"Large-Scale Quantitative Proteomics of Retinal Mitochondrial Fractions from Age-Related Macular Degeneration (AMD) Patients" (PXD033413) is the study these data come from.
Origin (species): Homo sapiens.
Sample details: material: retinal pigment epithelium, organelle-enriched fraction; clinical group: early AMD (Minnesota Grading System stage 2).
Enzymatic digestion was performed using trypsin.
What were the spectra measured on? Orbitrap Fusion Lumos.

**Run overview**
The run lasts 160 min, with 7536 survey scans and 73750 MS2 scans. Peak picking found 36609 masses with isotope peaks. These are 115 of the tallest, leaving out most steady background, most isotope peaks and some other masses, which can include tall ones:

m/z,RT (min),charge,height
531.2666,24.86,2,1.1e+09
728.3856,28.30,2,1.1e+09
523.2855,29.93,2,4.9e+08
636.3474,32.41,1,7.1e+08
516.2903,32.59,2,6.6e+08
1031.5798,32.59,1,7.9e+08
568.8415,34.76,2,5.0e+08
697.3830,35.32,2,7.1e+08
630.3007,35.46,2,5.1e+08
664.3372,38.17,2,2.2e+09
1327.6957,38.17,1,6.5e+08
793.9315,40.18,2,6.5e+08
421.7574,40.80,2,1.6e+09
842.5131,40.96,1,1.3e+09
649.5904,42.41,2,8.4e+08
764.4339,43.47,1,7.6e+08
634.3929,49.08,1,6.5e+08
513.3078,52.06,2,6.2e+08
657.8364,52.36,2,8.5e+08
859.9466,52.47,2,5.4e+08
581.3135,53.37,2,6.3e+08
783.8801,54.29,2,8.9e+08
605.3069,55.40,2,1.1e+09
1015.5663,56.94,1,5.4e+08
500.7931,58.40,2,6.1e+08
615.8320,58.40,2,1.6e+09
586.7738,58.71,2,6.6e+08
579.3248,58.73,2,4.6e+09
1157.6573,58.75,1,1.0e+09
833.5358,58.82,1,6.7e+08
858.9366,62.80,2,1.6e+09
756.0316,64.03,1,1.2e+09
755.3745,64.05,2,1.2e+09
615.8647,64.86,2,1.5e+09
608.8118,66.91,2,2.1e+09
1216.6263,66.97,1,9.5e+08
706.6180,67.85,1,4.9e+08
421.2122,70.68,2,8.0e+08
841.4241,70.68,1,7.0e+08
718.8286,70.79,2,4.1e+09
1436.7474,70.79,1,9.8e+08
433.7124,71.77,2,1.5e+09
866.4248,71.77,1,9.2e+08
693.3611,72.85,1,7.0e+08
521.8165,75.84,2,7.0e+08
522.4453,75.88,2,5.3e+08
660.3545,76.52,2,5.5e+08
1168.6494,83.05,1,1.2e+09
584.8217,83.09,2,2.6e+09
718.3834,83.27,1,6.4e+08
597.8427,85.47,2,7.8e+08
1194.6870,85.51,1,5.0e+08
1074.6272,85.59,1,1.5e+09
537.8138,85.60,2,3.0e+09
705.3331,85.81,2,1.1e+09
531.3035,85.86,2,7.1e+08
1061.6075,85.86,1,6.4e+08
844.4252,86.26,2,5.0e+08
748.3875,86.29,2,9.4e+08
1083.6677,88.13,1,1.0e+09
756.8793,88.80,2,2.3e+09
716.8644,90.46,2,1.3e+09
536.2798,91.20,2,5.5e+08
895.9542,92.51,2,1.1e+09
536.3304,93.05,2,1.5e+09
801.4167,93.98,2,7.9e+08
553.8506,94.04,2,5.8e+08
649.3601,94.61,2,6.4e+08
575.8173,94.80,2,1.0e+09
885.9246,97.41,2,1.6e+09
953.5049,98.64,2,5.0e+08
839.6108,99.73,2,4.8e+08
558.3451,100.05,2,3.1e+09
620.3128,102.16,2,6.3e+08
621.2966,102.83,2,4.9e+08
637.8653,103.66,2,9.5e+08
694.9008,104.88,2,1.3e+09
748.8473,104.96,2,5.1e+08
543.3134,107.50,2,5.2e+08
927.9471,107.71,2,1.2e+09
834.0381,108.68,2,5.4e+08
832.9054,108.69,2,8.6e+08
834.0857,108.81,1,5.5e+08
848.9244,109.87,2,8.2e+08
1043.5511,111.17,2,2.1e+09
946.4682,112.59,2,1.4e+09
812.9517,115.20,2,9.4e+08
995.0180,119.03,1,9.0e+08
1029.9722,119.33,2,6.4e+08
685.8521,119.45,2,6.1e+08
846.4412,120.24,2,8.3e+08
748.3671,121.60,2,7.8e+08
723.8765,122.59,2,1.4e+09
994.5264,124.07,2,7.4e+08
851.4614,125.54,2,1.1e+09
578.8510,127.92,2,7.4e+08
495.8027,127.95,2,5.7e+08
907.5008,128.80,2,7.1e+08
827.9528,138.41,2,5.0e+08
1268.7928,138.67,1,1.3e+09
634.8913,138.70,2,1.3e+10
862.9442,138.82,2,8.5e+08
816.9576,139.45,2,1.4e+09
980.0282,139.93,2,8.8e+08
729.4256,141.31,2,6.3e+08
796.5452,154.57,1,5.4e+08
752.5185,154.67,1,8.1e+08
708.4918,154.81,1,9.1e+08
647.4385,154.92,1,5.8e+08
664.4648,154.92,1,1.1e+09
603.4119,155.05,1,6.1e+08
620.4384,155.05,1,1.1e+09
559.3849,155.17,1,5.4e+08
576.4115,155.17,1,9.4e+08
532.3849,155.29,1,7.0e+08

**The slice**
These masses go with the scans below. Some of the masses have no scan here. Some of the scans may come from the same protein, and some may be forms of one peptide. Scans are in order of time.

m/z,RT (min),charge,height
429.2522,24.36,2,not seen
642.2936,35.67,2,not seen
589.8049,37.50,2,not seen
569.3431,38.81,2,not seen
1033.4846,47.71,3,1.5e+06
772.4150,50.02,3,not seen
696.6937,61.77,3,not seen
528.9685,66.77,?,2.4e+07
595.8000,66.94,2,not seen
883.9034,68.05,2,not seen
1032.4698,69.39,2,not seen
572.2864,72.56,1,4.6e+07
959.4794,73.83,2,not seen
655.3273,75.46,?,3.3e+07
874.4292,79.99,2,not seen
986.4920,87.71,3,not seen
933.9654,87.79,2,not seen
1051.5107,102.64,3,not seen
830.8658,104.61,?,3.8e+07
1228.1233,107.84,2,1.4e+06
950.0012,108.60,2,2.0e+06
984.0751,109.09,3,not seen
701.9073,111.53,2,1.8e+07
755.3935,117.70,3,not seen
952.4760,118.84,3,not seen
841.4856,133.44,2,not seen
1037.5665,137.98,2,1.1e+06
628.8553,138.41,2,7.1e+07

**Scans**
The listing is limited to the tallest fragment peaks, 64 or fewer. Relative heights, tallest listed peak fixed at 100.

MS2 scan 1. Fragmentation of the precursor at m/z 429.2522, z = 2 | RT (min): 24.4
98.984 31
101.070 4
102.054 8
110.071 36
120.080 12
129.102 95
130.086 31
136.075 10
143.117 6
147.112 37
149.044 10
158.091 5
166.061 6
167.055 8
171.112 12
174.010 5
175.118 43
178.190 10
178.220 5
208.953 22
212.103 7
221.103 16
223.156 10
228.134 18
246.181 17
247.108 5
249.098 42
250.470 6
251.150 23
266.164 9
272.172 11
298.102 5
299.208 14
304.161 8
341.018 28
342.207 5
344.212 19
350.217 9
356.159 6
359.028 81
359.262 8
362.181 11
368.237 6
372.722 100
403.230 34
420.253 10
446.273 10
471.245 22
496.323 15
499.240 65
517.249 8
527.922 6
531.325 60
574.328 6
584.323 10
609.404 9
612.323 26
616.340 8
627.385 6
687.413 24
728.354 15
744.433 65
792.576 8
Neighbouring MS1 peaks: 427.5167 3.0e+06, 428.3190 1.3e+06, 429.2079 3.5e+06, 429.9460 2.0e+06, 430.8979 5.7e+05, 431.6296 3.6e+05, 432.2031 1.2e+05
Identified fragments:
* 147.11 = y1 +K
* 246.18 = y2 +V
* 359.26 = y3 +I
* 496.32 = y4 +H
* 609.40 = y5 +L
* 249.10 = b2 +(-18.01)-EH
* 362.18 = b3 +L
* 499.24 = b4 +H
* 612.32 = b5 +I
* 129.10 = y1-H2O
* 130.09 = y1-NH3
* 221.10 = a2
* 471.25 = a4
* 350.22 = int(HIV)
* 102.05 = immonium E
* 110.07 = immonium H
Proposed sequence: (-18.01)-EHLHIVK (prob. 0.70)
From: Protein ERGIC-53 (LMAN1, P49257), if the peptide is right

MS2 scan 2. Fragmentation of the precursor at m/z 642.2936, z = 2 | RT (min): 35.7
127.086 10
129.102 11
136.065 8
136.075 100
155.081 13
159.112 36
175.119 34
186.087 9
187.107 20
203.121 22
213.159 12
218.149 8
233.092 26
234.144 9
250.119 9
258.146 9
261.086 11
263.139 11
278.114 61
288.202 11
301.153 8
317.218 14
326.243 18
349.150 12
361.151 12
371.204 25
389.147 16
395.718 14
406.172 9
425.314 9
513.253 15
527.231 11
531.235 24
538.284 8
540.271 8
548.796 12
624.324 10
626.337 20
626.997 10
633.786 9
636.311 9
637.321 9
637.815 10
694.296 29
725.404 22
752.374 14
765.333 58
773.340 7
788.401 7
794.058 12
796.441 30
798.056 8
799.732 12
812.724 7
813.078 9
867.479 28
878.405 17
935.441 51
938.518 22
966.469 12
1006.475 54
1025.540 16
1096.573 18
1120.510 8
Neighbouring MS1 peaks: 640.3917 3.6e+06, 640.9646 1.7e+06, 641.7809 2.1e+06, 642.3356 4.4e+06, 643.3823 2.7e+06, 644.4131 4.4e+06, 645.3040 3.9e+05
Identified fragments:
* 234.14 = y2 +SK
* 371.20 = y3 +H
* 531.24 = y4 +C(+57.02)
* 694.30 = y5 +Y
* 765.33 = y6 +A
* 878.41 = y7 +L
* 935.44 = y8 +G
* 1006.48 = y9 +A
* 1120.51 = y10 +N
* 278.11 = b2 +YN
* 349.15 = b3 +A
* 406.17 = b4 +G
* 129.10 = y1-H2O
* 261.09 = b2-NH3
* 389.15 = b4-NH3
* 250.12 = a2
* 633.79 = precursor-NH3^2
* 186.09 = int(NA)
* 136.08 = immonium Y
Proposed sequence: YNAGLAYC(+57.02)HSK (prob. 0.99)
From: Retinol dehydrogenase 11 (RDH11, Q8TC12)

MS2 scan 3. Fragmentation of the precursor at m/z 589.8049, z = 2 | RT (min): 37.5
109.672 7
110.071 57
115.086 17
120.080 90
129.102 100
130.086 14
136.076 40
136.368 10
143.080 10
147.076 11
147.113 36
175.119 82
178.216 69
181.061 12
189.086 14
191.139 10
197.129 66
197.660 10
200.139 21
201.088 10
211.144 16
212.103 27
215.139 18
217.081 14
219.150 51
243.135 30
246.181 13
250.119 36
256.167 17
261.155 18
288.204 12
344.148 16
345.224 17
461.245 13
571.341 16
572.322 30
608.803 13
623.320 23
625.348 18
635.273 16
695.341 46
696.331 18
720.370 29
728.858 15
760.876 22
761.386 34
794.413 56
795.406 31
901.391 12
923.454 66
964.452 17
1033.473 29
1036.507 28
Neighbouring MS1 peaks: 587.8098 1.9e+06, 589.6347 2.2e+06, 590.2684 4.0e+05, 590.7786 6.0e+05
Identified fragments:
* 147.11 = y1 +K
* 695.34 = y6
* 794.41 = y7 +V
* 923.45 = y8 +E
* 143.08 = b2 +AA
* 256.17 = b3 +I
* 761.39 = b7
* 129.10 = y1-H2O
* 130.09 = y1-NH3
* 200.14 = y2-H2O
* 115.09 = a2
* 136.08 = immonium Y
Proposed sequence: AAIEVYNEAAK (prob. 0.99)
From: BBSome complex member BBS4 (BBS4, Q96RK4)

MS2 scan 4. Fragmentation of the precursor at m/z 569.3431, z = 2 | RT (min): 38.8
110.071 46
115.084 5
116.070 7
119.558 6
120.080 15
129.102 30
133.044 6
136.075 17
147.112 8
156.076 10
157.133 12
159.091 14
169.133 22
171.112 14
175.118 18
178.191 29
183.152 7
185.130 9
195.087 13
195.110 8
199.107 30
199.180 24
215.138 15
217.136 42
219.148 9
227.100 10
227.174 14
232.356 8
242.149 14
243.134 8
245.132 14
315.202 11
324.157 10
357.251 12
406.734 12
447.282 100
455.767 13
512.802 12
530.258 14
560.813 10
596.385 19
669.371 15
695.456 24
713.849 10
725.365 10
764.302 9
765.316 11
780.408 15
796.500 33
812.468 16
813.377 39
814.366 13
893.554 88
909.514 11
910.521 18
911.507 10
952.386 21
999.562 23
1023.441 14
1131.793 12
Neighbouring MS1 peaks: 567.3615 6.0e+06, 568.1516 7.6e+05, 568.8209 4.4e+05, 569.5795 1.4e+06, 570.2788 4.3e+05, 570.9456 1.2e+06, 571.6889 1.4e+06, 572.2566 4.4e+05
Identified fragments:
* 147.11 = y1 +K
* 596.39 = y5
* 695.46 = y6 +V
* 796.50 = y7 +T
* 893.55 = y8 +P
* 447.28 = y8^2
* 512.80 = y9^2 +M
* 245.13 = b2 +IM
* 129.10 = y1-H2O
* 217.14 = a2
Proposed sequence: IMPTVVRPPK (prob. 0.99)
From: Polyamine-transporting ATPase 13A3 (ATP13A3, Q9H7F0)

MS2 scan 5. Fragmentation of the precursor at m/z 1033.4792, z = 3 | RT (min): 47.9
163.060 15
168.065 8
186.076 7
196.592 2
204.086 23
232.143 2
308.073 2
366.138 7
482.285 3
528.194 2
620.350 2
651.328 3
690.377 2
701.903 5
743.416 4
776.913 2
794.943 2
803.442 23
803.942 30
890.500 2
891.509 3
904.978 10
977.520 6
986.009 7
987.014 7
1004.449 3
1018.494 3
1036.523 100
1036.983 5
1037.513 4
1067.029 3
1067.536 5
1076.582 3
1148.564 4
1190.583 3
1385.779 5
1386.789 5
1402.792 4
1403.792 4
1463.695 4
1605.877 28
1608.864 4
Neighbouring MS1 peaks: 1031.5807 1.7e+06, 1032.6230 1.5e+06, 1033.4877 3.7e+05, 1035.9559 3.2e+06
Identified fragments:
* 232.14 = y2 +GR
* 482.29 = y4 +HL
* 690.38 = y6 +AH
* 890.50 = y8 +SL
* 977.52 = y9 +S
* 1076.58 = y10 +V
* 168.07 = HexNAc-2H2O oxonium
* 186.08 = HexNAc-H2O oxonium
* 204.09 = HexNAc oxonium
* 366.14 = HexHexNAc oxonium
* 528.19 = Hex2HexNAc oxonium
* 701.90 = Y0^2
* 803.44 = Y1^2
* 904.98 = Y2^2
* 986.01 = Y3^2
* 1067.03 = Y4^2
* 1402.79 = Y0
* 1605.88 = Y1
* 803.94 = Y1^2 M+1
* 891.51 = y8 M+1
* 1067.54 = Y4^2 M+1
* 1403.79 = Y0 M+1
Proposed sequence: IVNVSSLAHHLGR, glycosylated (about 1696 Da of glycan, composition uncertain) (prob. 0.90)
From: Retinol dehydrogenase 11 (RDH11, Q8TC12)

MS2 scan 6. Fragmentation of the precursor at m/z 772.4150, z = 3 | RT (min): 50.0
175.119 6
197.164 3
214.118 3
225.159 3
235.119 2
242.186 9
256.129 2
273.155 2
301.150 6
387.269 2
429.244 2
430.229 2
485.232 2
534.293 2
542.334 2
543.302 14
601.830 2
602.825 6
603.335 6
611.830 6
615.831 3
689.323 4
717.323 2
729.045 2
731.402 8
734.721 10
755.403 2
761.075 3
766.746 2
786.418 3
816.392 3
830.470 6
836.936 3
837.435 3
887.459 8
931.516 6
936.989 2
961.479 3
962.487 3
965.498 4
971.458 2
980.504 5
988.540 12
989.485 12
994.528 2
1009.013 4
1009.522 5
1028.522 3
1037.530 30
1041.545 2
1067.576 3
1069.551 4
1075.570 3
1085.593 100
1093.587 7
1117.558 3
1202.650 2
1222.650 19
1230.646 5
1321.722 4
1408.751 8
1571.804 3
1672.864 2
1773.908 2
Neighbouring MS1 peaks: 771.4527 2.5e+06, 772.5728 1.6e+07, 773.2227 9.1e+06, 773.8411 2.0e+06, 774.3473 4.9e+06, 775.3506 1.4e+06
Identified fragments:
* 175.12 = y1 +R
* 387.27 = y3 +LV
* 731.40 = y6 +QSE
* 830.47 = y7 +V
* 931.52 = y8 +T
* 988.54 = y9 +G
* 1085.59 = y10 +P
* 543.30 = y10^2
* 1222.65 = y11 +H
* 611.83 = y11^2
* 1321.72 = y12 +V
* 1408.75 = y13 +S
* 1571.80 = y14 +Y
* 786.42 = y14^2
* 1672.86 = y15 +T
* 836.94 = y15^2
* 1773.91 = y16 +T
* 887.46 = y16^2
* 936.99 = y17^2 +V
* 965.50 = y18^2 +G
* 1009.01 = y19^2 +S
* 1037.53 = y20^2 +G
* 734.72 = y21^3 +K
* 242.19 = b2 +LK
* 542.33 = b6
* 994.53 = b10
* 1093.59 = b11 +V
* 1230.65 = b12 +H
* 615.83 = b12^2
* 1067.58 = y10-H2O
* 534.29 = y10-H2O^2
* 602.83 = y11-H2O^2
* 1028.52 = y20-H2O^2
* 225.16 = b2-NH3
* 1075.57 = b11-H2O
* 1202.65 = a12
* 766.75 = precursor-NH3^3
* 235.12 = int(HP)
* 256.13 = int(PGT)
* 273.16 = int(KGS)
* 301.15 = int(GSGV)
* 837.44 = y15^2 M+1
* 1009.52 = y19^2 M+1
Proposed sequence: LKGSGVTTYSVHPGTVQSELVR (prob. 0.99)
From: Retinol dehydrogenase 11 (RDH11, Q8TC12)

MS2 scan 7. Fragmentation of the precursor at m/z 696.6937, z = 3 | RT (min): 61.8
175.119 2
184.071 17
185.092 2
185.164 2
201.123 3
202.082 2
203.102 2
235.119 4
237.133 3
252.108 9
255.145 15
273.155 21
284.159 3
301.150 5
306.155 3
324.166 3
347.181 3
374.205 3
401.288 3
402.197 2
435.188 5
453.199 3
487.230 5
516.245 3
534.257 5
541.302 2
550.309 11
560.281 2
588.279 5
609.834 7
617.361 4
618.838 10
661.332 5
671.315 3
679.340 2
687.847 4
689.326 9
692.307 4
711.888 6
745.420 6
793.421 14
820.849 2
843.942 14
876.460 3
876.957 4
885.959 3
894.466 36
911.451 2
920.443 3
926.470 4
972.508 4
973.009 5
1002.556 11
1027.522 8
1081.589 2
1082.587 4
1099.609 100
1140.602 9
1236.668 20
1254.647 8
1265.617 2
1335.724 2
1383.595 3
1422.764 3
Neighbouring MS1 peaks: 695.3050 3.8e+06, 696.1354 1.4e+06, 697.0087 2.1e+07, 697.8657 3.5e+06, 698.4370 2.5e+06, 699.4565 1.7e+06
Identified fragments:
* 175.12 = y1 +R
* 617.36 = y5
* 745.42 = y6 +Q
* 1002.56 = y9 +GTV
* 1099.61 = y10 +P
* 550.31 = y10^2
* 1236.67 = y11 +H
* 618.84 = y11^2
* 1335.72 = y12 +V
* 1422.76 = y13 +S
* 711.89 = y13^2
* 793.42 = y14^2 +Y
* 843.94 = y15^2 +T
* 894.47 = y16^2 +T
* 972.51 = y18^2 +GV
* 202.08 = b3 +GSG
* 301.15 = b4 +V
* 402.20 = b5 +T
* 1081.59 = y10-H2O
* 1082.59 = y10-NH3
* 541.30 = y10-H2O^2
* 609.83 = y11-H2O^2
* 885.96 = y16-NH3^2
* 184.07 = b3-H2O
* 273.16 = a4
* 374.21 = a5
* 185.09 = int(TT-H2O)
* 201.12 = int(VT)
* 203.10 = int(TT)
* 235.12 = int(HP)
* 237.13 = int(VH)
* 306.16 = int(SVH-H2O)
* 324.17 = int(SVH)
* 453.20 = int(TTYS)
* 487.23 = int(YSVH)
* 973.01 = y18^2 M+1
Proposed sequence: GSGVTTYSVHPGTVQSE(+14.02)LVR (prob. 0.40) / GSGVTTYSVHPGTVQSELVR(+14.02) (prob. 0.35)
From: Retinol dehydrogenase 11 (RDH11, Q8TC12), if the peptide is right

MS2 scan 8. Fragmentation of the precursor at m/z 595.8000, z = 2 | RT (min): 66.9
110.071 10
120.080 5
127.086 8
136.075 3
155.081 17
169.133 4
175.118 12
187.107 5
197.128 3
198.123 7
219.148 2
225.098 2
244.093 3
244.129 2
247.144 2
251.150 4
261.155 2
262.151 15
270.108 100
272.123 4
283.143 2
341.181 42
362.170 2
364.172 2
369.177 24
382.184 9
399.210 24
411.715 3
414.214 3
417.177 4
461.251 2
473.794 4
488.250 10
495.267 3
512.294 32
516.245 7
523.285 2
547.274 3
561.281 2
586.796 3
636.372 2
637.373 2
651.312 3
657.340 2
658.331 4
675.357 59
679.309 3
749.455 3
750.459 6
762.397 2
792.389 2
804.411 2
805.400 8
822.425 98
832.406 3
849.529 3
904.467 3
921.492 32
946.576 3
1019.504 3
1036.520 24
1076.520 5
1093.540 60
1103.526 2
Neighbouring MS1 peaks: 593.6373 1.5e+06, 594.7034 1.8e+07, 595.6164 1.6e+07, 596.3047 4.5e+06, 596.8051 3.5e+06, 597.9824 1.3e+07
Identified fragments:
* 175.12 = y1 +R
* 262.15 = y2 +S
* 399.21 = y3 +H
* 512.29 = y4 +L
* 675.36 = y5 +Y
* 822.43 = y6 +F
* 411.72 = y6^2
* 921.49 = y7 +V
* 461.25 = y7^2
* 1036.52 = y8 +D
* 1093.54 = y9 +G
* 547.27 = y9^2
* 155.08 = b2 +PG
* 270.11 = b3 +D
* 369.18 = b4 +V
* 516.25 = b5 +F
* 679.31 = b6 +Y
* 792.39 = b7 +L
* 382.18 = y3-NH3
* 495.27 = y4-NH3
* 657.34 = y5-H2O
* 658.33 = y5-NH3
* 804.41 = y6-H2O
* 805.40 = y6-NH3
* 904.47 = y7-NH3
* 1076.52 = y9-NH3
* 127.09 = a2
* 341.18 = a4
* 488.25 = a5
* 651.31 = a6
* 586.80 = precursor-H2O^2
* 219.15 = int(VF-CO)
* 225.10 = int(HS)
* 247.14 = int(VF)
* 251.15 = int(LH)
* 272.12 = int(GDV)
* 362.17 = int(DVF)
* 414.21 = int(YLH)
* 561.28 = int(FYLH)
* 110.07 = immonium H
* 120.08 = immonium F
* 136.08 = immonium Y
Proposed sequence: PGDVFYLHSR (prob. 0.99)
From: ATP synthase F(1) complex subunit alpha, mitochondrial (ATP5F1A, P25705)

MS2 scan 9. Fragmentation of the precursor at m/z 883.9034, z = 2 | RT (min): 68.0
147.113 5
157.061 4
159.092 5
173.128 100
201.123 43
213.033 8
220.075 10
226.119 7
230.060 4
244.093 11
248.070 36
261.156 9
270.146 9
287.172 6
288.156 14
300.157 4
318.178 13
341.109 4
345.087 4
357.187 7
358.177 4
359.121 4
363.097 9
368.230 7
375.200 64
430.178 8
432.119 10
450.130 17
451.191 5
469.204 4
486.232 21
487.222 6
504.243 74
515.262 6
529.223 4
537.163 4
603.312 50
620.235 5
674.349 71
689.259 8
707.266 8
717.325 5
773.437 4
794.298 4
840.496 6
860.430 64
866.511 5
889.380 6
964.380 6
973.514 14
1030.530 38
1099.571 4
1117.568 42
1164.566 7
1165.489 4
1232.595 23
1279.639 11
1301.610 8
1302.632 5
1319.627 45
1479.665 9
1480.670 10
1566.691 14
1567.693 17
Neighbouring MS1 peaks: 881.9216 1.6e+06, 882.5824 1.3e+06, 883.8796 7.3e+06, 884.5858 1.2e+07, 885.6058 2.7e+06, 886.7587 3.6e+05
Identified fragments:
* 860.43 = y7
* 973.51 = y8 +L
* 1117.57 = y10 +GS
* 707.27 = b6
* 794.30 = b7 +S
* 529.22 = b4-CH4SO
* 689.26 = b6-H2O
* 159.09 = immonium W
Proposed sequence: VWM(+15.99)C(+57.02)GGSLEIVPC(+57.02)SR (prob. 0.90)
From: Polypeptide N-acetylgalactosaminyltransferase 14 (GALNT14, Q96FL9) (or a close relative)

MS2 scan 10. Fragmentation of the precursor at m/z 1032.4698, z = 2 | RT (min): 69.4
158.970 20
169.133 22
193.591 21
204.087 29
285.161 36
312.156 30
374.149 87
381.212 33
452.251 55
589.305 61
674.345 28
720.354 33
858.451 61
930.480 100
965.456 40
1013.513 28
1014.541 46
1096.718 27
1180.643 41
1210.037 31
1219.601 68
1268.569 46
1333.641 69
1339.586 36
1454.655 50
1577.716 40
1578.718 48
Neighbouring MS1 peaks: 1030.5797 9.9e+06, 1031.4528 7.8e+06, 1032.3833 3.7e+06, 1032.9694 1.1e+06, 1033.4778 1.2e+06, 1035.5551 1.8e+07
Identified fragments:
* 381.21 = y3 +AYK
* 452.25 = y4 +A
* 589.31 = y5 +H
* 720.35 = y6 +M
* 930.48 = y8 +PL
* 1219.60 = y11 +GMT
* 1333.64 = y12 +N
* 1577.72 = y14 +DE
* 374.15 = b3 +VNC(+57.02)
* 1013.51 = y9-H2O
* 1578.72 = y14 M+1
Proposed sequence: VNC(+57.02)LDENGMTPLMHAAYK (prob. 0.99)
From: Ankyrin repeat and MYND domain-containing protein 2 (ANKMY2, Q8IV38)

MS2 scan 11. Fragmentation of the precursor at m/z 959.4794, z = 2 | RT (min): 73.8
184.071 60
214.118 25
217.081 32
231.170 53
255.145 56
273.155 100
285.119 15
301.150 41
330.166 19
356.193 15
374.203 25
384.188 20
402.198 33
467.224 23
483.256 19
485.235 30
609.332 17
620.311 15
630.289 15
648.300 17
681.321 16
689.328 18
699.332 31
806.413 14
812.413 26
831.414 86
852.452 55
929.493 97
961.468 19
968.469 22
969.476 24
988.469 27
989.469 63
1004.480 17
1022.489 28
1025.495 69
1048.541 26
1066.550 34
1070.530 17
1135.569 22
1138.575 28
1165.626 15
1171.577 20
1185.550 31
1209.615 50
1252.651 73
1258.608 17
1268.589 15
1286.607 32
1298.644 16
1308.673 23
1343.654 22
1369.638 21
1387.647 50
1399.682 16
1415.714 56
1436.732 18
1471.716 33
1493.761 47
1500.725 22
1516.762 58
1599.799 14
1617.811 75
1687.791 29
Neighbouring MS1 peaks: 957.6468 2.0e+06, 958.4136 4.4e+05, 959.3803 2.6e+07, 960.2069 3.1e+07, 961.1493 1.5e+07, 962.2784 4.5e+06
Identified fragments:
* 231.17 = y2 +LV
* 929.49 = y9
* 1066.55 = y10 +H
* 1165.63 = y11 +V
* 1252.65 = y12 +S
* 1415.71 = y13 +Y
* 1516.76 = y14 +T
* 1617.81 = y15 +T
* 301.15 = b4
* 402.20 = b5 +T
* 989.47 = b10
* 1343.65 = b14
* 1471.72 = b15 +Q
* 1687.79 = b17 +SE
* 1048.54 = y10-H2O
* 1599.80 = y15-H2O
* 184.07 = b3-H2O
* 384.19 = b5-H2O
* 485.24 = b6-H2O
* 648.30 = b7-H2O
* 273.16 = a4
* 374.20 = a5
* 961.47 = a10
* 330.17 = int(SEL)
* 483.26 = int(PGTVQ)
Proposed sequence: GSGVTTYSVHPGTVQSELV (prob. 0.99)
From: Retinol dehydrogenase 11 (RDH11, Q8TC12)

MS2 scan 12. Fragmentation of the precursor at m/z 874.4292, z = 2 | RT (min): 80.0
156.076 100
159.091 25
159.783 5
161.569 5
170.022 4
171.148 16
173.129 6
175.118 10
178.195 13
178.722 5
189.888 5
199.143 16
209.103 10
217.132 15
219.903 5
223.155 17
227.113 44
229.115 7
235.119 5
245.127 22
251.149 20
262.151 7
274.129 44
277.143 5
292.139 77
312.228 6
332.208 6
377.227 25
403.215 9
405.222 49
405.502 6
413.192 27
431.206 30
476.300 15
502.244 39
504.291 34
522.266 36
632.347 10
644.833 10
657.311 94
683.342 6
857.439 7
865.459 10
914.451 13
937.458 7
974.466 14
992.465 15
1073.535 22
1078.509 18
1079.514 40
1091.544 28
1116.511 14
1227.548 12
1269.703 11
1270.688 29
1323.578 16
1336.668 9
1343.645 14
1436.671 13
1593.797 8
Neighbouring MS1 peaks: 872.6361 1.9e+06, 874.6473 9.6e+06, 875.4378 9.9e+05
Identified fragments:
* 156.08 = y1 +H
* 227.11 = y2 +A
* 413.19 = y3 +W
* 657.31 = y5 +PF
* 857.44 = y7 +TV
* 914.45 = y8 +G
* 1116.51 = y10 +SD
* 1343.65 = y12 +VQ
* 1593.80 = y14 +HL
* 292.14 = b3 +GPH
* 405.22 = b4 +L
* 504.29 = b5 +V
* 632.35 = b6 +Q
* 992.47 = b10
* 1091.54 = b11 +V
* 209.10 = y2-H2O
* 1227.55 = y11-NH3
* 274.13 = b3-H2O
* 974.47 = b10-H2O
* 1073.54 = b11-H2O
* 377.23 = a4
* 217.13 = int(PF-CO)
* 223.16 = int(HL-CO)
* 235.12 = int(PH)
* 245.13 = int(PF)
* 251.15 = int(HL)
* 431.21 = int(PFW)
* 502.24 = int(PFWA)
* 159.09 = immonium W
Proposed sequence: GPHLVQSDGTVPFWAH (prob. 0.99)
From: Protein ERGIC-53 (LMAN1, P49257)

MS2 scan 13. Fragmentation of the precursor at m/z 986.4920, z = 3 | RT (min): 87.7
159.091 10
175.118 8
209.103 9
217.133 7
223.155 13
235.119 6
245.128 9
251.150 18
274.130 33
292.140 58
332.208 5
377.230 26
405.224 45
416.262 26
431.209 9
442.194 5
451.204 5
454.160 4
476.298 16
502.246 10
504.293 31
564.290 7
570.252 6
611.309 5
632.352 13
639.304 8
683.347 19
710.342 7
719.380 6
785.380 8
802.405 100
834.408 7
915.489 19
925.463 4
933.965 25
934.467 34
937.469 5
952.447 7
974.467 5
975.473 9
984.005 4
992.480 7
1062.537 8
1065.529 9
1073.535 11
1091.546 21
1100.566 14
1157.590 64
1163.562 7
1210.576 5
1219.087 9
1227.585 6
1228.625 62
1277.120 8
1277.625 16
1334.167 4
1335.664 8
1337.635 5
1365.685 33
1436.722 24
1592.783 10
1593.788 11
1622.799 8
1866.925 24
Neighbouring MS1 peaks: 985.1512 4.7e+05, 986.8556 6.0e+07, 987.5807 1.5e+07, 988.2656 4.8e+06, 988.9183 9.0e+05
Against scan 12, the neutral mass is about 1209.61 Da heavier. Recurring here: that scan's b3, b4, b5, b6, b10 and b11. Shifted by that mass: scan 12's y1 to 1365.69 (y13 here), y2 to 1436.72 (y14 here), y3 to 1622.80 (y15 here), y5 to 1866.93 (y17 here).
Identified fragments:
* 175.12 = y1 +R
* 416.26 = y3 +QI
* 802.41 = y7
* 915.49 = y8 +I
* 1100.57 = y10 +NA
* 1157.59 = y11 +G
* 1228.63 = y12 +A
* 1365.69 = y13 +H
* 683.35 = y13^2
* 1436.72 = y14 +A
* 1622.80 = y15 +W
* 1866.93 = y17 +PF
* 933.97 = y17^2
* 1062.54 = y20^2 +GTV
* 1163.56 = y22^2 +SD
* 1227.59 = y23^2 +Q
* 1277.12 = y24^2 +V
* 292.14 = b3 +GPH
* 405.22 = b4 +L
* 504.29 = b5 +V
* 632.35 = b6 +Q
* 719.38 = b7 +S
* 834.41 = b8 +D
* 992.48 = b10 +GT
* 1091.55 = b11 +V
* 1335.66 = b13 +PF
* 1592.78 = b15 +WA
* 785.38 = y7-NH3
* 1219.09 = y23-NH3^2
* 274.13 = b3-H2O
* 974.47 = b10-H2O
* 1073.54 = b11-H2O
* 377.23 = a4
* 476.30 = a5
* 209.10 = int(AH)
* 217.13 = int(PF-CO)
* 223.16 = int(HL-CO)
* 235.12 = int(PH)
* 245.13 = int(PF)
* 251.15 = int(HL)
* 431.21 = int(PFW)
* 502.25 = int(PFWA)
* 639.30 = int(PFWAH)
* 710.34 = int(PFWAHA)
* 159.09 = immonium W
* 934.47 = y17^2 M+1
* 1277.63 = y24^2 M+1
* 1593.79 = b15 M+1
Proposed sequence: GPHLVQSDGTVPFWAHAGNAIPSSDQIR (prob. 0.99)
From: Protein ERGIC-53 (LMAN1, P49257)

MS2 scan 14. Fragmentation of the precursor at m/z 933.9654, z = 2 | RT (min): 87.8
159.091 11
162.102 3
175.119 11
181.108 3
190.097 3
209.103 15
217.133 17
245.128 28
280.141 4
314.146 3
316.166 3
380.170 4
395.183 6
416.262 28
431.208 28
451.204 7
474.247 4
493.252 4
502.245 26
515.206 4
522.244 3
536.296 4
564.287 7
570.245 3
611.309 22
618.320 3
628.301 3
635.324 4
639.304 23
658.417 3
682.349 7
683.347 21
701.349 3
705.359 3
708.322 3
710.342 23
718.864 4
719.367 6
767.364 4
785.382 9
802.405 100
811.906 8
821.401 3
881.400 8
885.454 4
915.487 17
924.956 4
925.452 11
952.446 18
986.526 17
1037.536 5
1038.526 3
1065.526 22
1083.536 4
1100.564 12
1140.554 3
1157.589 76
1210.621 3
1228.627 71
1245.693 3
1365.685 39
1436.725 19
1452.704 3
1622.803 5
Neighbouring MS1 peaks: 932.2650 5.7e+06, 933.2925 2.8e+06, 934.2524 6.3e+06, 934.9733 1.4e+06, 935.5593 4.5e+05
Against scan 13, this peptide measures about 1090.54 Da lighter. Shared peaks include that scan's y8, y10, y11, y12, y13, y13^2, y14 and y15. Shifted by that mass: scan 13's b13 to 245.13 (b2 here), b15 to 502.25 (b4 here).
Identified fragments:
* 175.12 = y1 +R
* 416.26 = y3 +QI
* 618.32 = y5 +SD
* 705.36 = y6 +S
* 802.41 = y7 +P
* 915.49 = y8 +I
* 986.53 = y9 +A
* 1100.56 = y10 +N
* 1157.59 = y11 +G
* 1228.63 = y12 +A
* 1365.69 = y13 +H
* 683.35 = y13^2
* 1436.73 = y14 +A
* 718.86 = y14^2
* 1622.80 = y15 +W
* 811.91 = y15^2
* 245.13 = b2 +PF
* 431.21 = b3 +W
* 502.25 = b4 +A
* 639.30 = b5 +H
* 710.34 = b6 +A
* 767.36 = b7 +G
* 881.40 = b8 +N
* 952.45 = b9 +A
* 1065.53 = b10 +I
* 785.38 = y7-NH3
* 1083.54 = y10-NH3
* 1140.55 = y11-NH3
* 1210.62 = y12-H2O
* 217.13 = a2
* 474.25 = a4
* 611.31 = a5
* 682.35 = a6
* 1037.54 = a10
* 924.96 = precursor-H2O^2
* 925.45 = precursor-NH3^2
* 181.11 = int(AH-CO)
* 209.10 = int(AH)
* 280.14 = int(AHA)
* 314.15 = int(AGNA)
* 380.17 = int(HAGN)
* 395.18 = int(WAH)
* 515.21 = int(PSSDQ)
* 159.09 = immonium W
* 719.37 = y14^2 M+1
Proposed sequence: PFWAHAGNAIPSSDQIR (prob. 0.99)
From: Protein ERGIC-53 (LMAN1, P49257)

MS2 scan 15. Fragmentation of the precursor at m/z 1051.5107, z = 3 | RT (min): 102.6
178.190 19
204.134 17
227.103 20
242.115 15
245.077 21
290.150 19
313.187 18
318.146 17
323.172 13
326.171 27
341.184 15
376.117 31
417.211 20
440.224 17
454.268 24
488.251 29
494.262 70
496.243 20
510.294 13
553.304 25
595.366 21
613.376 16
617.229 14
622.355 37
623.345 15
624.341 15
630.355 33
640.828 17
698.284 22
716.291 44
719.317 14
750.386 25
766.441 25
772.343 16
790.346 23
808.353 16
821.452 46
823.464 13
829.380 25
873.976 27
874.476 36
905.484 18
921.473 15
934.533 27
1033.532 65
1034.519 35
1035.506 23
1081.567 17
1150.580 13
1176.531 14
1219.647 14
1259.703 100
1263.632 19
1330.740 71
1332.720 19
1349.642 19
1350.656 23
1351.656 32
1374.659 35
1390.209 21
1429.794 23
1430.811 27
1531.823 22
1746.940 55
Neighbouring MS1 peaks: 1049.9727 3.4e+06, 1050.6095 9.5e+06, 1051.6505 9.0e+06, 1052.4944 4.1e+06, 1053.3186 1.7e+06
Identified fragments:
* 494.26 = y4
* 622.36 = y5 +K
* 821.45 = y7 +AQ
* 934.53 = y8 +L
* 1259.70 = y11 +PEV
* 630.36 = y11^2
* 1330.74 = y12 +A
* 1429.79 = y13 +V
* 1746.94 = y16 +PGY
* 873.98 = y16^2
* 376.12 = b3 +MED
* 617.23 = b6 +PGS
* 716.29 = b7 +V
* 829.38 = b8 +L
* 698.28 = b7-H2O
* 242.12 = int(PGS)
* 313.19 = int(LAQ)
* 318.15 = int(PGY)
* 326.17 = int(PEV)
* 341.18 = int(PGSV)
* 417.21 = int(PGYV)
* 454.27 = int(PGSVL)
* 488.25 = int(PGYVA)
* 510.29 = int(PEVLA)
* 874.48 = y16^2 M+1
Proposed sequence: MEDPGSVLSTAC(+57.02)GTPGYVAPEVLAQKPYSK (prob. 0.90)
From: Calcium/calmodulin-dependent protein kinase type 1 (CAMK1, Q14012)

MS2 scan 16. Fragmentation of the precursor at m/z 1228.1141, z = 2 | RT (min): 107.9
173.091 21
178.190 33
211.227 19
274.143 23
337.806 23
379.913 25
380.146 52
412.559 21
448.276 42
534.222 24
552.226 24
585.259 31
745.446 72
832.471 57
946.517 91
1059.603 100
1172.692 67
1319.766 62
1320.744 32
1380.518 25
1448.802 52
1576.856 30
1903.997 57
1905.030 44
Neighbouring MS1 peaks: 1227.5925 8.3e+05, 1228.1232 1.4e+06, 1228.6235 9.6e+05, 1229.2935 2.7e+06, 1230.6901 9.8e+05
Identified fragments:
* 448.28 = y4
* 745.45 = y7 +PTV
* 832.47 = y8 +S
* 946.52 = y9 +N
* 1059.60 = y10 +L
* 1172.69 = y11 +I
* 1319.77 = y12 +F
* 1448.80 = y13 +E
* 1576.86 = y14 +Q
* 1904.00 = y17 +PET
* 173.09 = b2 +TA
* 274.14 = b3 +T
* 552.23 = b5 +YD
* 534.22 = b5-H2O
* 380.15 = int(TYD)
Proposed sequence: TATYDPETQEFILNSPTVTSIK (prob. 0.99)
From: Peroxisomal acyl-coenzyme A oxidase 1 (ACOX1, Q15067)

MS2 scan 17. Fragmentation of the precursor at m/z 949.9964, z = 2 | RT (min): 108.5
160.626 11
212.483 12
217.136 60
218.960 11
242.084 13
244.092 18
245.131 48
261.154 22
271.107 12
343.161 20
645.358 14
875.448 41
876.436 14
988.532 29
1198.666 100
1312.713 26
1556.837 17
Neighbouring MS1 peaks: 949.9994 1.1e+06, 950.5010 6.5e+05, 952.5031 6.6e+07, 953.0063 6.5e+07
Identified fragments:
* 261.15 = y2 +NK
* 645.36 = y6
* 875.45 = y8 +TE
* 988.53 = y9 +L
* 1198.67 = y11 +PL
* 1312.71 = y12 +N
* 245.13 = b2 +ML
* 217.14 = a2
* 244.09 = int(NE)
* 343.16 = int(VNE)
Proposed sequence: MLVNENPLLTEEAALNK (prob. 0.90)
From: Ankyrin repeat and MYND domain-containing protein 2 (ANKMY2, Q8IV38)

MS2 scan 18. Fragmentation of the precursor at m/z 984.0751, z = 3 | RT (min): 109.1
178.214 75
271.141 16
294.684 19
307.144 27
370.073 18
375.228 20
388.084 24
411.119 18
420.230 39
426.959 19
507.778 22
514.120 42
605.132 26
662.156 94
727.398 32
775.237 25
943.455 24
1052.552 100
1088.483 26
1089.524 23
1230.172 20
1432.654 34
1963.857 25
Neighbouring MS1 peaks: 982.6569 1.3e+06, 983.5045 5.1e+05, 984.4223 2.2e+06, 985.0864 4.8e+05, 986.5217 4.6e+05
Identified fragments:
* 307.14 = y2 +C(+57.02)K
* 420.23 = y3 +L
* 727.40 = y6 +GHI
* 1052.55 = y9 +PLD
* 1432.65 = y12 +GC(+57.02)Y
* 1088.48 = y19^2
* 388.08 = b3 +C(+39.99)ED
* 605.13 = b5 +C(+57.02)G
* 662.16 = b6 +G
* 775.24 = b7 +L
* 370.07 = b3-H2O
Proposed sequence: C(+39.99)EDC(+57.02)GGLLSEGDNQGC(+57.02)YPLDGHILC(+57.02)K (prob. 0.40)
From: Lipoma-preferred partner (LPP, Q93052), if the peptide is right

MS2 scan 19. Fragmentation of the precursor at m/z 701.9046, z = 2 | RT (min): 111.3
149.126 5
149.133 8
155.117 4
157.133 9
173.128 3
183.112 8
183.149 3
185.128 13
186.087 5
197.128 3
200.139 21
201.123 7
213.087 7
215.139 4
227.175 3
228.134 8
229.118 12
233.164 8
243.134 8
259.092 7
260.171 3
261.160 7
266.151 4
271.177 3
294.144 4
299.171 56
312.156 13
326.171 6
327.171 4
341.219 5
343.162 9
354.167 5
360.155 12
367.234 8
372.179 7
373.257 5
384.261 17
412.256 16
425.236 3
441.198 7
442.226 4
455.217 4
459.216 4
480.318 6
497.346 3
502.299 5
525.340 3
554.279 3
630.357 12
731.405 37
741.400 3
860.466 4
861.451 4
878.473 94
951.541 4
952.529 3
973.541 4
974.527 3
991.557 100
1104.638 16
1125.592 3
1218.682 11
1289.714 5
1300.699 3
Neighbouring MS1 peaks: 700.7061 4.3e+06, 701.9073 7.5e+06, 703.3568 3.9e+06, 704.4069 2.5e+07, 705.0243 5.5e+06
Identified fragments:
* 260.17 = y2 +AR(+14.02)
* 373.26 = y3 +L
* 502.30 = y4 +E
* 630.36 = y5 +Q
* 731.41 = y6 +T
* 878.47 = y7 +F
* 991.56 = y8 +L
* 1104.64 = y9 +I
* 1218.68 = y10 +N
* 1289.71 = y11 +A
* 185.13 = b2 +LA
* 299.17 = b3 +N
* 412.26 = b4 +I
* 525.34 = b5 +L
* 860.47 = y7-H2O
* 861.45 = y7-NH3
* 973.54 = y8-H2O
* 974.53 = y8-NH3
* 157.13 = a2
* 271.18 = a3
* 384.26 = a4
* 497.35 = a5
* 186.09 = int(AN)
* 200.14 = int(NI-CO)
* 215.14 = int(EL-CO)
* 227.18 = int(IL)
* 228.13 = int(NI)
* 233.16 = int(LF-CO)
* 243.13 = int(EL)
* 261.16 = int(LF)
* 341.22 = int(NIL)
* 442.23 = int(QELA)
Proposed sequence: LANILFTQELAR(+14.02) (prob. 0.85)
From: Retinol dehydrogenase 11 (RDH11, Q8TC12)

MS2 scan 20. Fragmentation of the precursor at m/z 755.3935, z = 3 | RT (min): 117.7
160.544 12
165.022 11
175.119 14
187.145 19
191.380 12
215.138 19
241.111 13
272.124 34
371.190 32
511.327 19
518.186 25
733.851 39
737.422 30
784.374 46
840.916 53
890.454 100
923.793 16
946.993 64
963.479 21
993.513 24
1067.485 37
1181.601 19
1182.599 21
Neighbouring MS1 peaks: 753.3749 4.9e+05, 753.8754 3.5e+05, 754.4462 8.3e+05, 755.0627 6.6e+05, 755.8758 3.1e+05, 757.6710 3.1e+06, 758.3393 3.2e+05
Identified fragments: none
Proposed sequence: not identified

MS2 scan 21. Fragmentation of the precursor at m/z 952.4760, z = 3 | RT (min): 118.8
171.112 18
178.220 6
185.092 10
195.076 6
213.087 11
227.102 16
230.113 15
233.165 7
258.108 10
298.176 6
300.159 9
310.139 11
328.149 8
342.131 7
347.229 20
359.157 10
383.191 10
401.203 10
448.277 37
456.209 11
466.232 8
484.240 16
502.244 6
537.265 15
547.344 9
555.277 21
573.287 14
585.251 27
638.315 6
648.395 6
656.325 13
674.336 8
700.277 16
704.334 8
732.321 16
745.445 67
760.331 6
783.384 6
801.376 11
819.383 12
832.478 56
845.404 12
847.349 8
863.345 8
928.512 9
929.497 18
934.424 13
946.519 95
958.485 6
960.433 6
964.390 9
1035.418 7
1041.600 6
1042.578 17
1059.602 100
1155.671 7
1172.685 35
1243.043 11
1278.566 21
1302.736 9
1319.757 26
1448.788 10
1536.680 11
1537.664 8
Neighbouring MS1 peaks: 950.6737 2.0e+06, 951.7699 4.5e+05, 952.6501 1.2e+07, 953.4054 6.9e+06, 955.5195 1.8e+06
Relative to scan 16, the neutral mass is about 400.19 Da heavier. The peaks in common include scan 16's y4, y7, y8, y9, y10, y11, y12 and y13. Shifted by that mass: that scan's b2 to 573.29 (b6 here), b3 to 674.34 (b7 here).
Identified fragments:
* 347.23 = y3 +SIK
* 448.28 = y4 +T
* 547.34 = y5 +V
* 648.40 = y6 +T
* 745.45 = y7 +P
* 832.48 = y8 +S
* 946.52 = y9 +N
* 1059.60 = y10 +L
* 1172.69 = y11 +I
* 1319.76 = y12 +F
* 1448.79 = y13 +E
* 171.11 = b2 +GL
* 300.16 = b3 +E
* 401.20 = b4 +T
* 502.24 = b5 +T
* 573.29 = b6 +A
* 674.34 = b7 +T
* 1536.68 = b14
* 928.51 = y9-H2O
* 929.50 = y9-NH3
* 1041.60 = y10-H2O
* 1042.58 = y10-NH3
* 1155.67 = y11-NH3
* 1302.74 = y12-NH3
* 383.19 = b4-H2O
* 484.24 = b5-H2O
* 555.28 = b6-H2O
* 656.33 = b7-H2O
* 819.38 = b8-H2O
* 934.42 = b9-H2O
* 185.09 = int(SP)
* 213.09 = int(DP)
* 227.10 = int(PE)
* 230.11 = int(TQ)
* 258.11 = int(QE)
* 298.18 = int(PTV)
* 310.14 = int(PET-H2O)
* 328.15 = int(PET)
* 342.13 = int(DPE)
* 359.16 = int(ETQ)
* 456.21 = int(PETQ)
* 585.25 = int(PETQE)
* 732.32 = int(PETQEF)
Proposed sequence: GLETTATYDPETQEFILNSPTVTSIK (prob. 0.99)
From: Peroxisomal acyl-coenzyme A oxidase 1 (ACOX1, Q15067)

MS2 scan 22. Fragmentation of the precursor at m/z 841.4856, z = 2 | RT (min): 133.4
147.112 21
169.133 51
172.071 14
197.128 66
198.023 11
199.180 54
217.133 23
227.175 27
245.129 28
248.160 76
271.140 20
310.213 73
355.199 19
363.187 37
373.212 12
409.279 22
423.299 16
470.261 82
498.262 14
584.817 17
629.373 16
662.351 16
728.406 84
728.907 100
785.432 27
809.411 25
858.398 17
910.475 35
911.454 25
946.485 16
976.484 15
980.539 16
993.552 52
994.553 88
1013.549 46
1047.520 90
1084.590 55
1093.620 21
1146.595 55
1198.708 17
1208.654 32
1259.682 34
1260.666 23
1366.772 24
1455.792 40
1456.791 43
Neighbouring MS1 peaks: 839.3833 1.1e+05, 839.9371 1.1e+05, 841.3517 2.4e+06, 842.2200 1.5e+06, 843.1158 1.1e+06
Identified fragments:
* 147.11 = y1 +K
* 248.16 = y2 +T
* 363.19 = y3 +D
* 662.35 = y5 +WI
* 809.41 = y6 +F
* 910.48 = y7 +T
* 1047.52 = y8 +H
* 1146.60 = y9 +V
* 1259.68 = y10 +L
* 1455.79 = y12 +PV
* 728.41 = y12^2
* 227.18 = b2 +LL
* 423.30 = b4 +PV
* 199.18 = a2
* 310.21 = int(LPV)
* 409.28 = int(PVLV)
* 728.91 = y12^2 M+1
* 1456.79 = y12 M+1
Proposed sequence: LLPVLVHTFWIDTK (prob. 0.99)
From: Metaxin-1 (MTX1, Q13505)

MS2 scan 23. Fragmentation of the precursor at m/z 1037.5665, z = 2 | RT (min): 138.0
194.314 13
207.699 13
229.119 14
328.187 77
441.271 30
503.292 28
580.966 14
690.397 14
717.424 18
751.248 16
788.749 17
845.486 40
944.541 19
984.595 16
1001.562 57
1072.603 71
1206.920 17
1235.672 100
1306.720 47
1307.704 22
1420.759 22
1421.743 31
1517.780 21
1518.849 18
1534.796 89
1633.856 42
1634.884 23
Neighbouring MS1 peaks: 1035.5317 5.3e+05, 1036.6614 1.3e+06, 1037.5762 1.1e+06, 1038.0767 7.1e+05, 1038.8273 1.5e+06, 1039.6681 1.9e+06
Identified fragments:
* 503.29 = y4
* 717.42 = y6 +TI
* 845.49 = y7 +Q
* 944.54 = y8 +V
* 1001.56 = y9 +G
* 1072.60 = y10 +A
* 1235.67 = y11 +Y
* 1306.72 = y12 +A
* 1420.76 = y13 +N
* 1534.80 = y14 +N
* 1633.86 = y15 +V
* 229.12 = b2 +LD
* 328.19 = b3 +V
* 441.27 = b4 +L
* 1517.78 = y14-NH3
Proposed sequence: LDVLVNNAYAGVQTILNTR (prob. 0.99)
From: Dehydrogenase/reductase SDR family member 1 (DHRS1, Q96LJ7)

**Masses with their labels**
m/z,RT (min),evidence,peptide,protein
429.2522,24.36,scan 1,(-18.01)-EHLHIVK (uncertain),"LMAN1, if the peptide is right"
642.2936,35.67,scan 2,YNAGLAYC(+57.02)HSK,RDH11
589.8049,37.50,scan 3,AAIEVYNEAAK,BBS4
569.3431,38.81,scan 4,IMPTVVRPPK,ATP13A3
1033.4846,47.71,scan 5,"IVNVSSLAHHLGR, glycosylated (about 1696 Da of glycan, composition uncertain)",RDH11
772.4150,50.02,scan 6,LKGSGVTTYSVHPGTVQSELVR,RDH11
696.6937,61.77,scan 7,GSGVTTYSVHPGTVQSE(+14.02)LVR (only a guess),"RDH11, if the peptide is right"
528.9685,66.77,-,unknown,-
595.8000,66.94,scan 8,PGDVFYLHSR,ATP5F1A
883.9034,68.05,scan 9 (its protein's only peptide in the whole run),VWM(+15.99)C(+57.02)GGSLEIVPC(+57.02)SR,GALNT14 (or a close relative) (rests on one peptide)
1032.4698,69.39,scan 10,VNC(+57.02)LDENGMTPLMHAAYK,ANKMY2
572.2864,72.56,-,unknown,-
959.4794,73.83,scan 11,GSGVTTYSVHPGTVQSELV,RDH11
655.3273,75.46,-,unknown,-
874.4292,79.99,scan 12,GPHLVQSDGTVPFWAH,LMAN1
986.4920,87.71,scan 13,GPHLVQSDGTVPFWAHAGNAIPSSDQIR,LMAN1
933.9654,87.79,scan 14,PFWAHAGNAIPSSDQIR,LMAN1
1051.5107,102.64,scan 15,MEDPGSVLSTAC(+57.02)GTPGYVAPEVLAQKPYSK,CAMK1
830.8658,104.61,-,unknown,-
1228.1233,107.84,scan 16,TATYDPETQEFILNSPTVTSIK,ACOX1
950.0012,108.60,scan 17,MLVNENPLLTEEAALNK,ANKMY2
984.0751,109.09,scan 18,C(+39.99)EDC(+57.02)GGLLSEGDNQGC(+57.02)YPLDGHILC(+57.02)K (only a guess),"LPP, if the peptide is right"
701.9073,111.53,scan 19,LANILFTQELAR(+14.02),RDH11
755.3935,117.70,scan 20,unknown,-
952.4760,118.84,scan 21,GLETTATYDPETQEFILNSPTVTSIK,ACOX1
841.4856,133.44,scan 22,LLPVLVHTFWIDTK,MTX1
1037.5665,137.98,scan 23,LDVLVNNAYAGVQTILNTR,DHRS1
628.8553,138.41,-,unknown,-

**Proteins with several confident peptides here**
- Scans 2, 5, 6, 11 and 19: 5 peptides of Retinol dehydrogenase 11 (RDH11, Q8TC12). These scans cover residues 172-184, 196-218 and 220-241 of its 318 residues. Scan 7 may belong here too.
- Scans 10 and 17: 2 peptides of Ankyrin repeat and MYND domain-containing protein 2 (ANKMY2, Q8IV38). These scans cover residues 39-56 and 180-196 of its 441 residues.
- Scans 12, 13 and 14: 3 peptides of Protein ERGIC-53 (LMAN1, P49257). These scans cover residues 54-81 of its 510 residues. Scan 1 may belong here too.
- Scans 16 and 21: 2 peptides of Peroxisomal acyl-coenzyme A oxidase 1 (ACOX1, Q15067). These scans cover residues 149-174 of its 660 residues.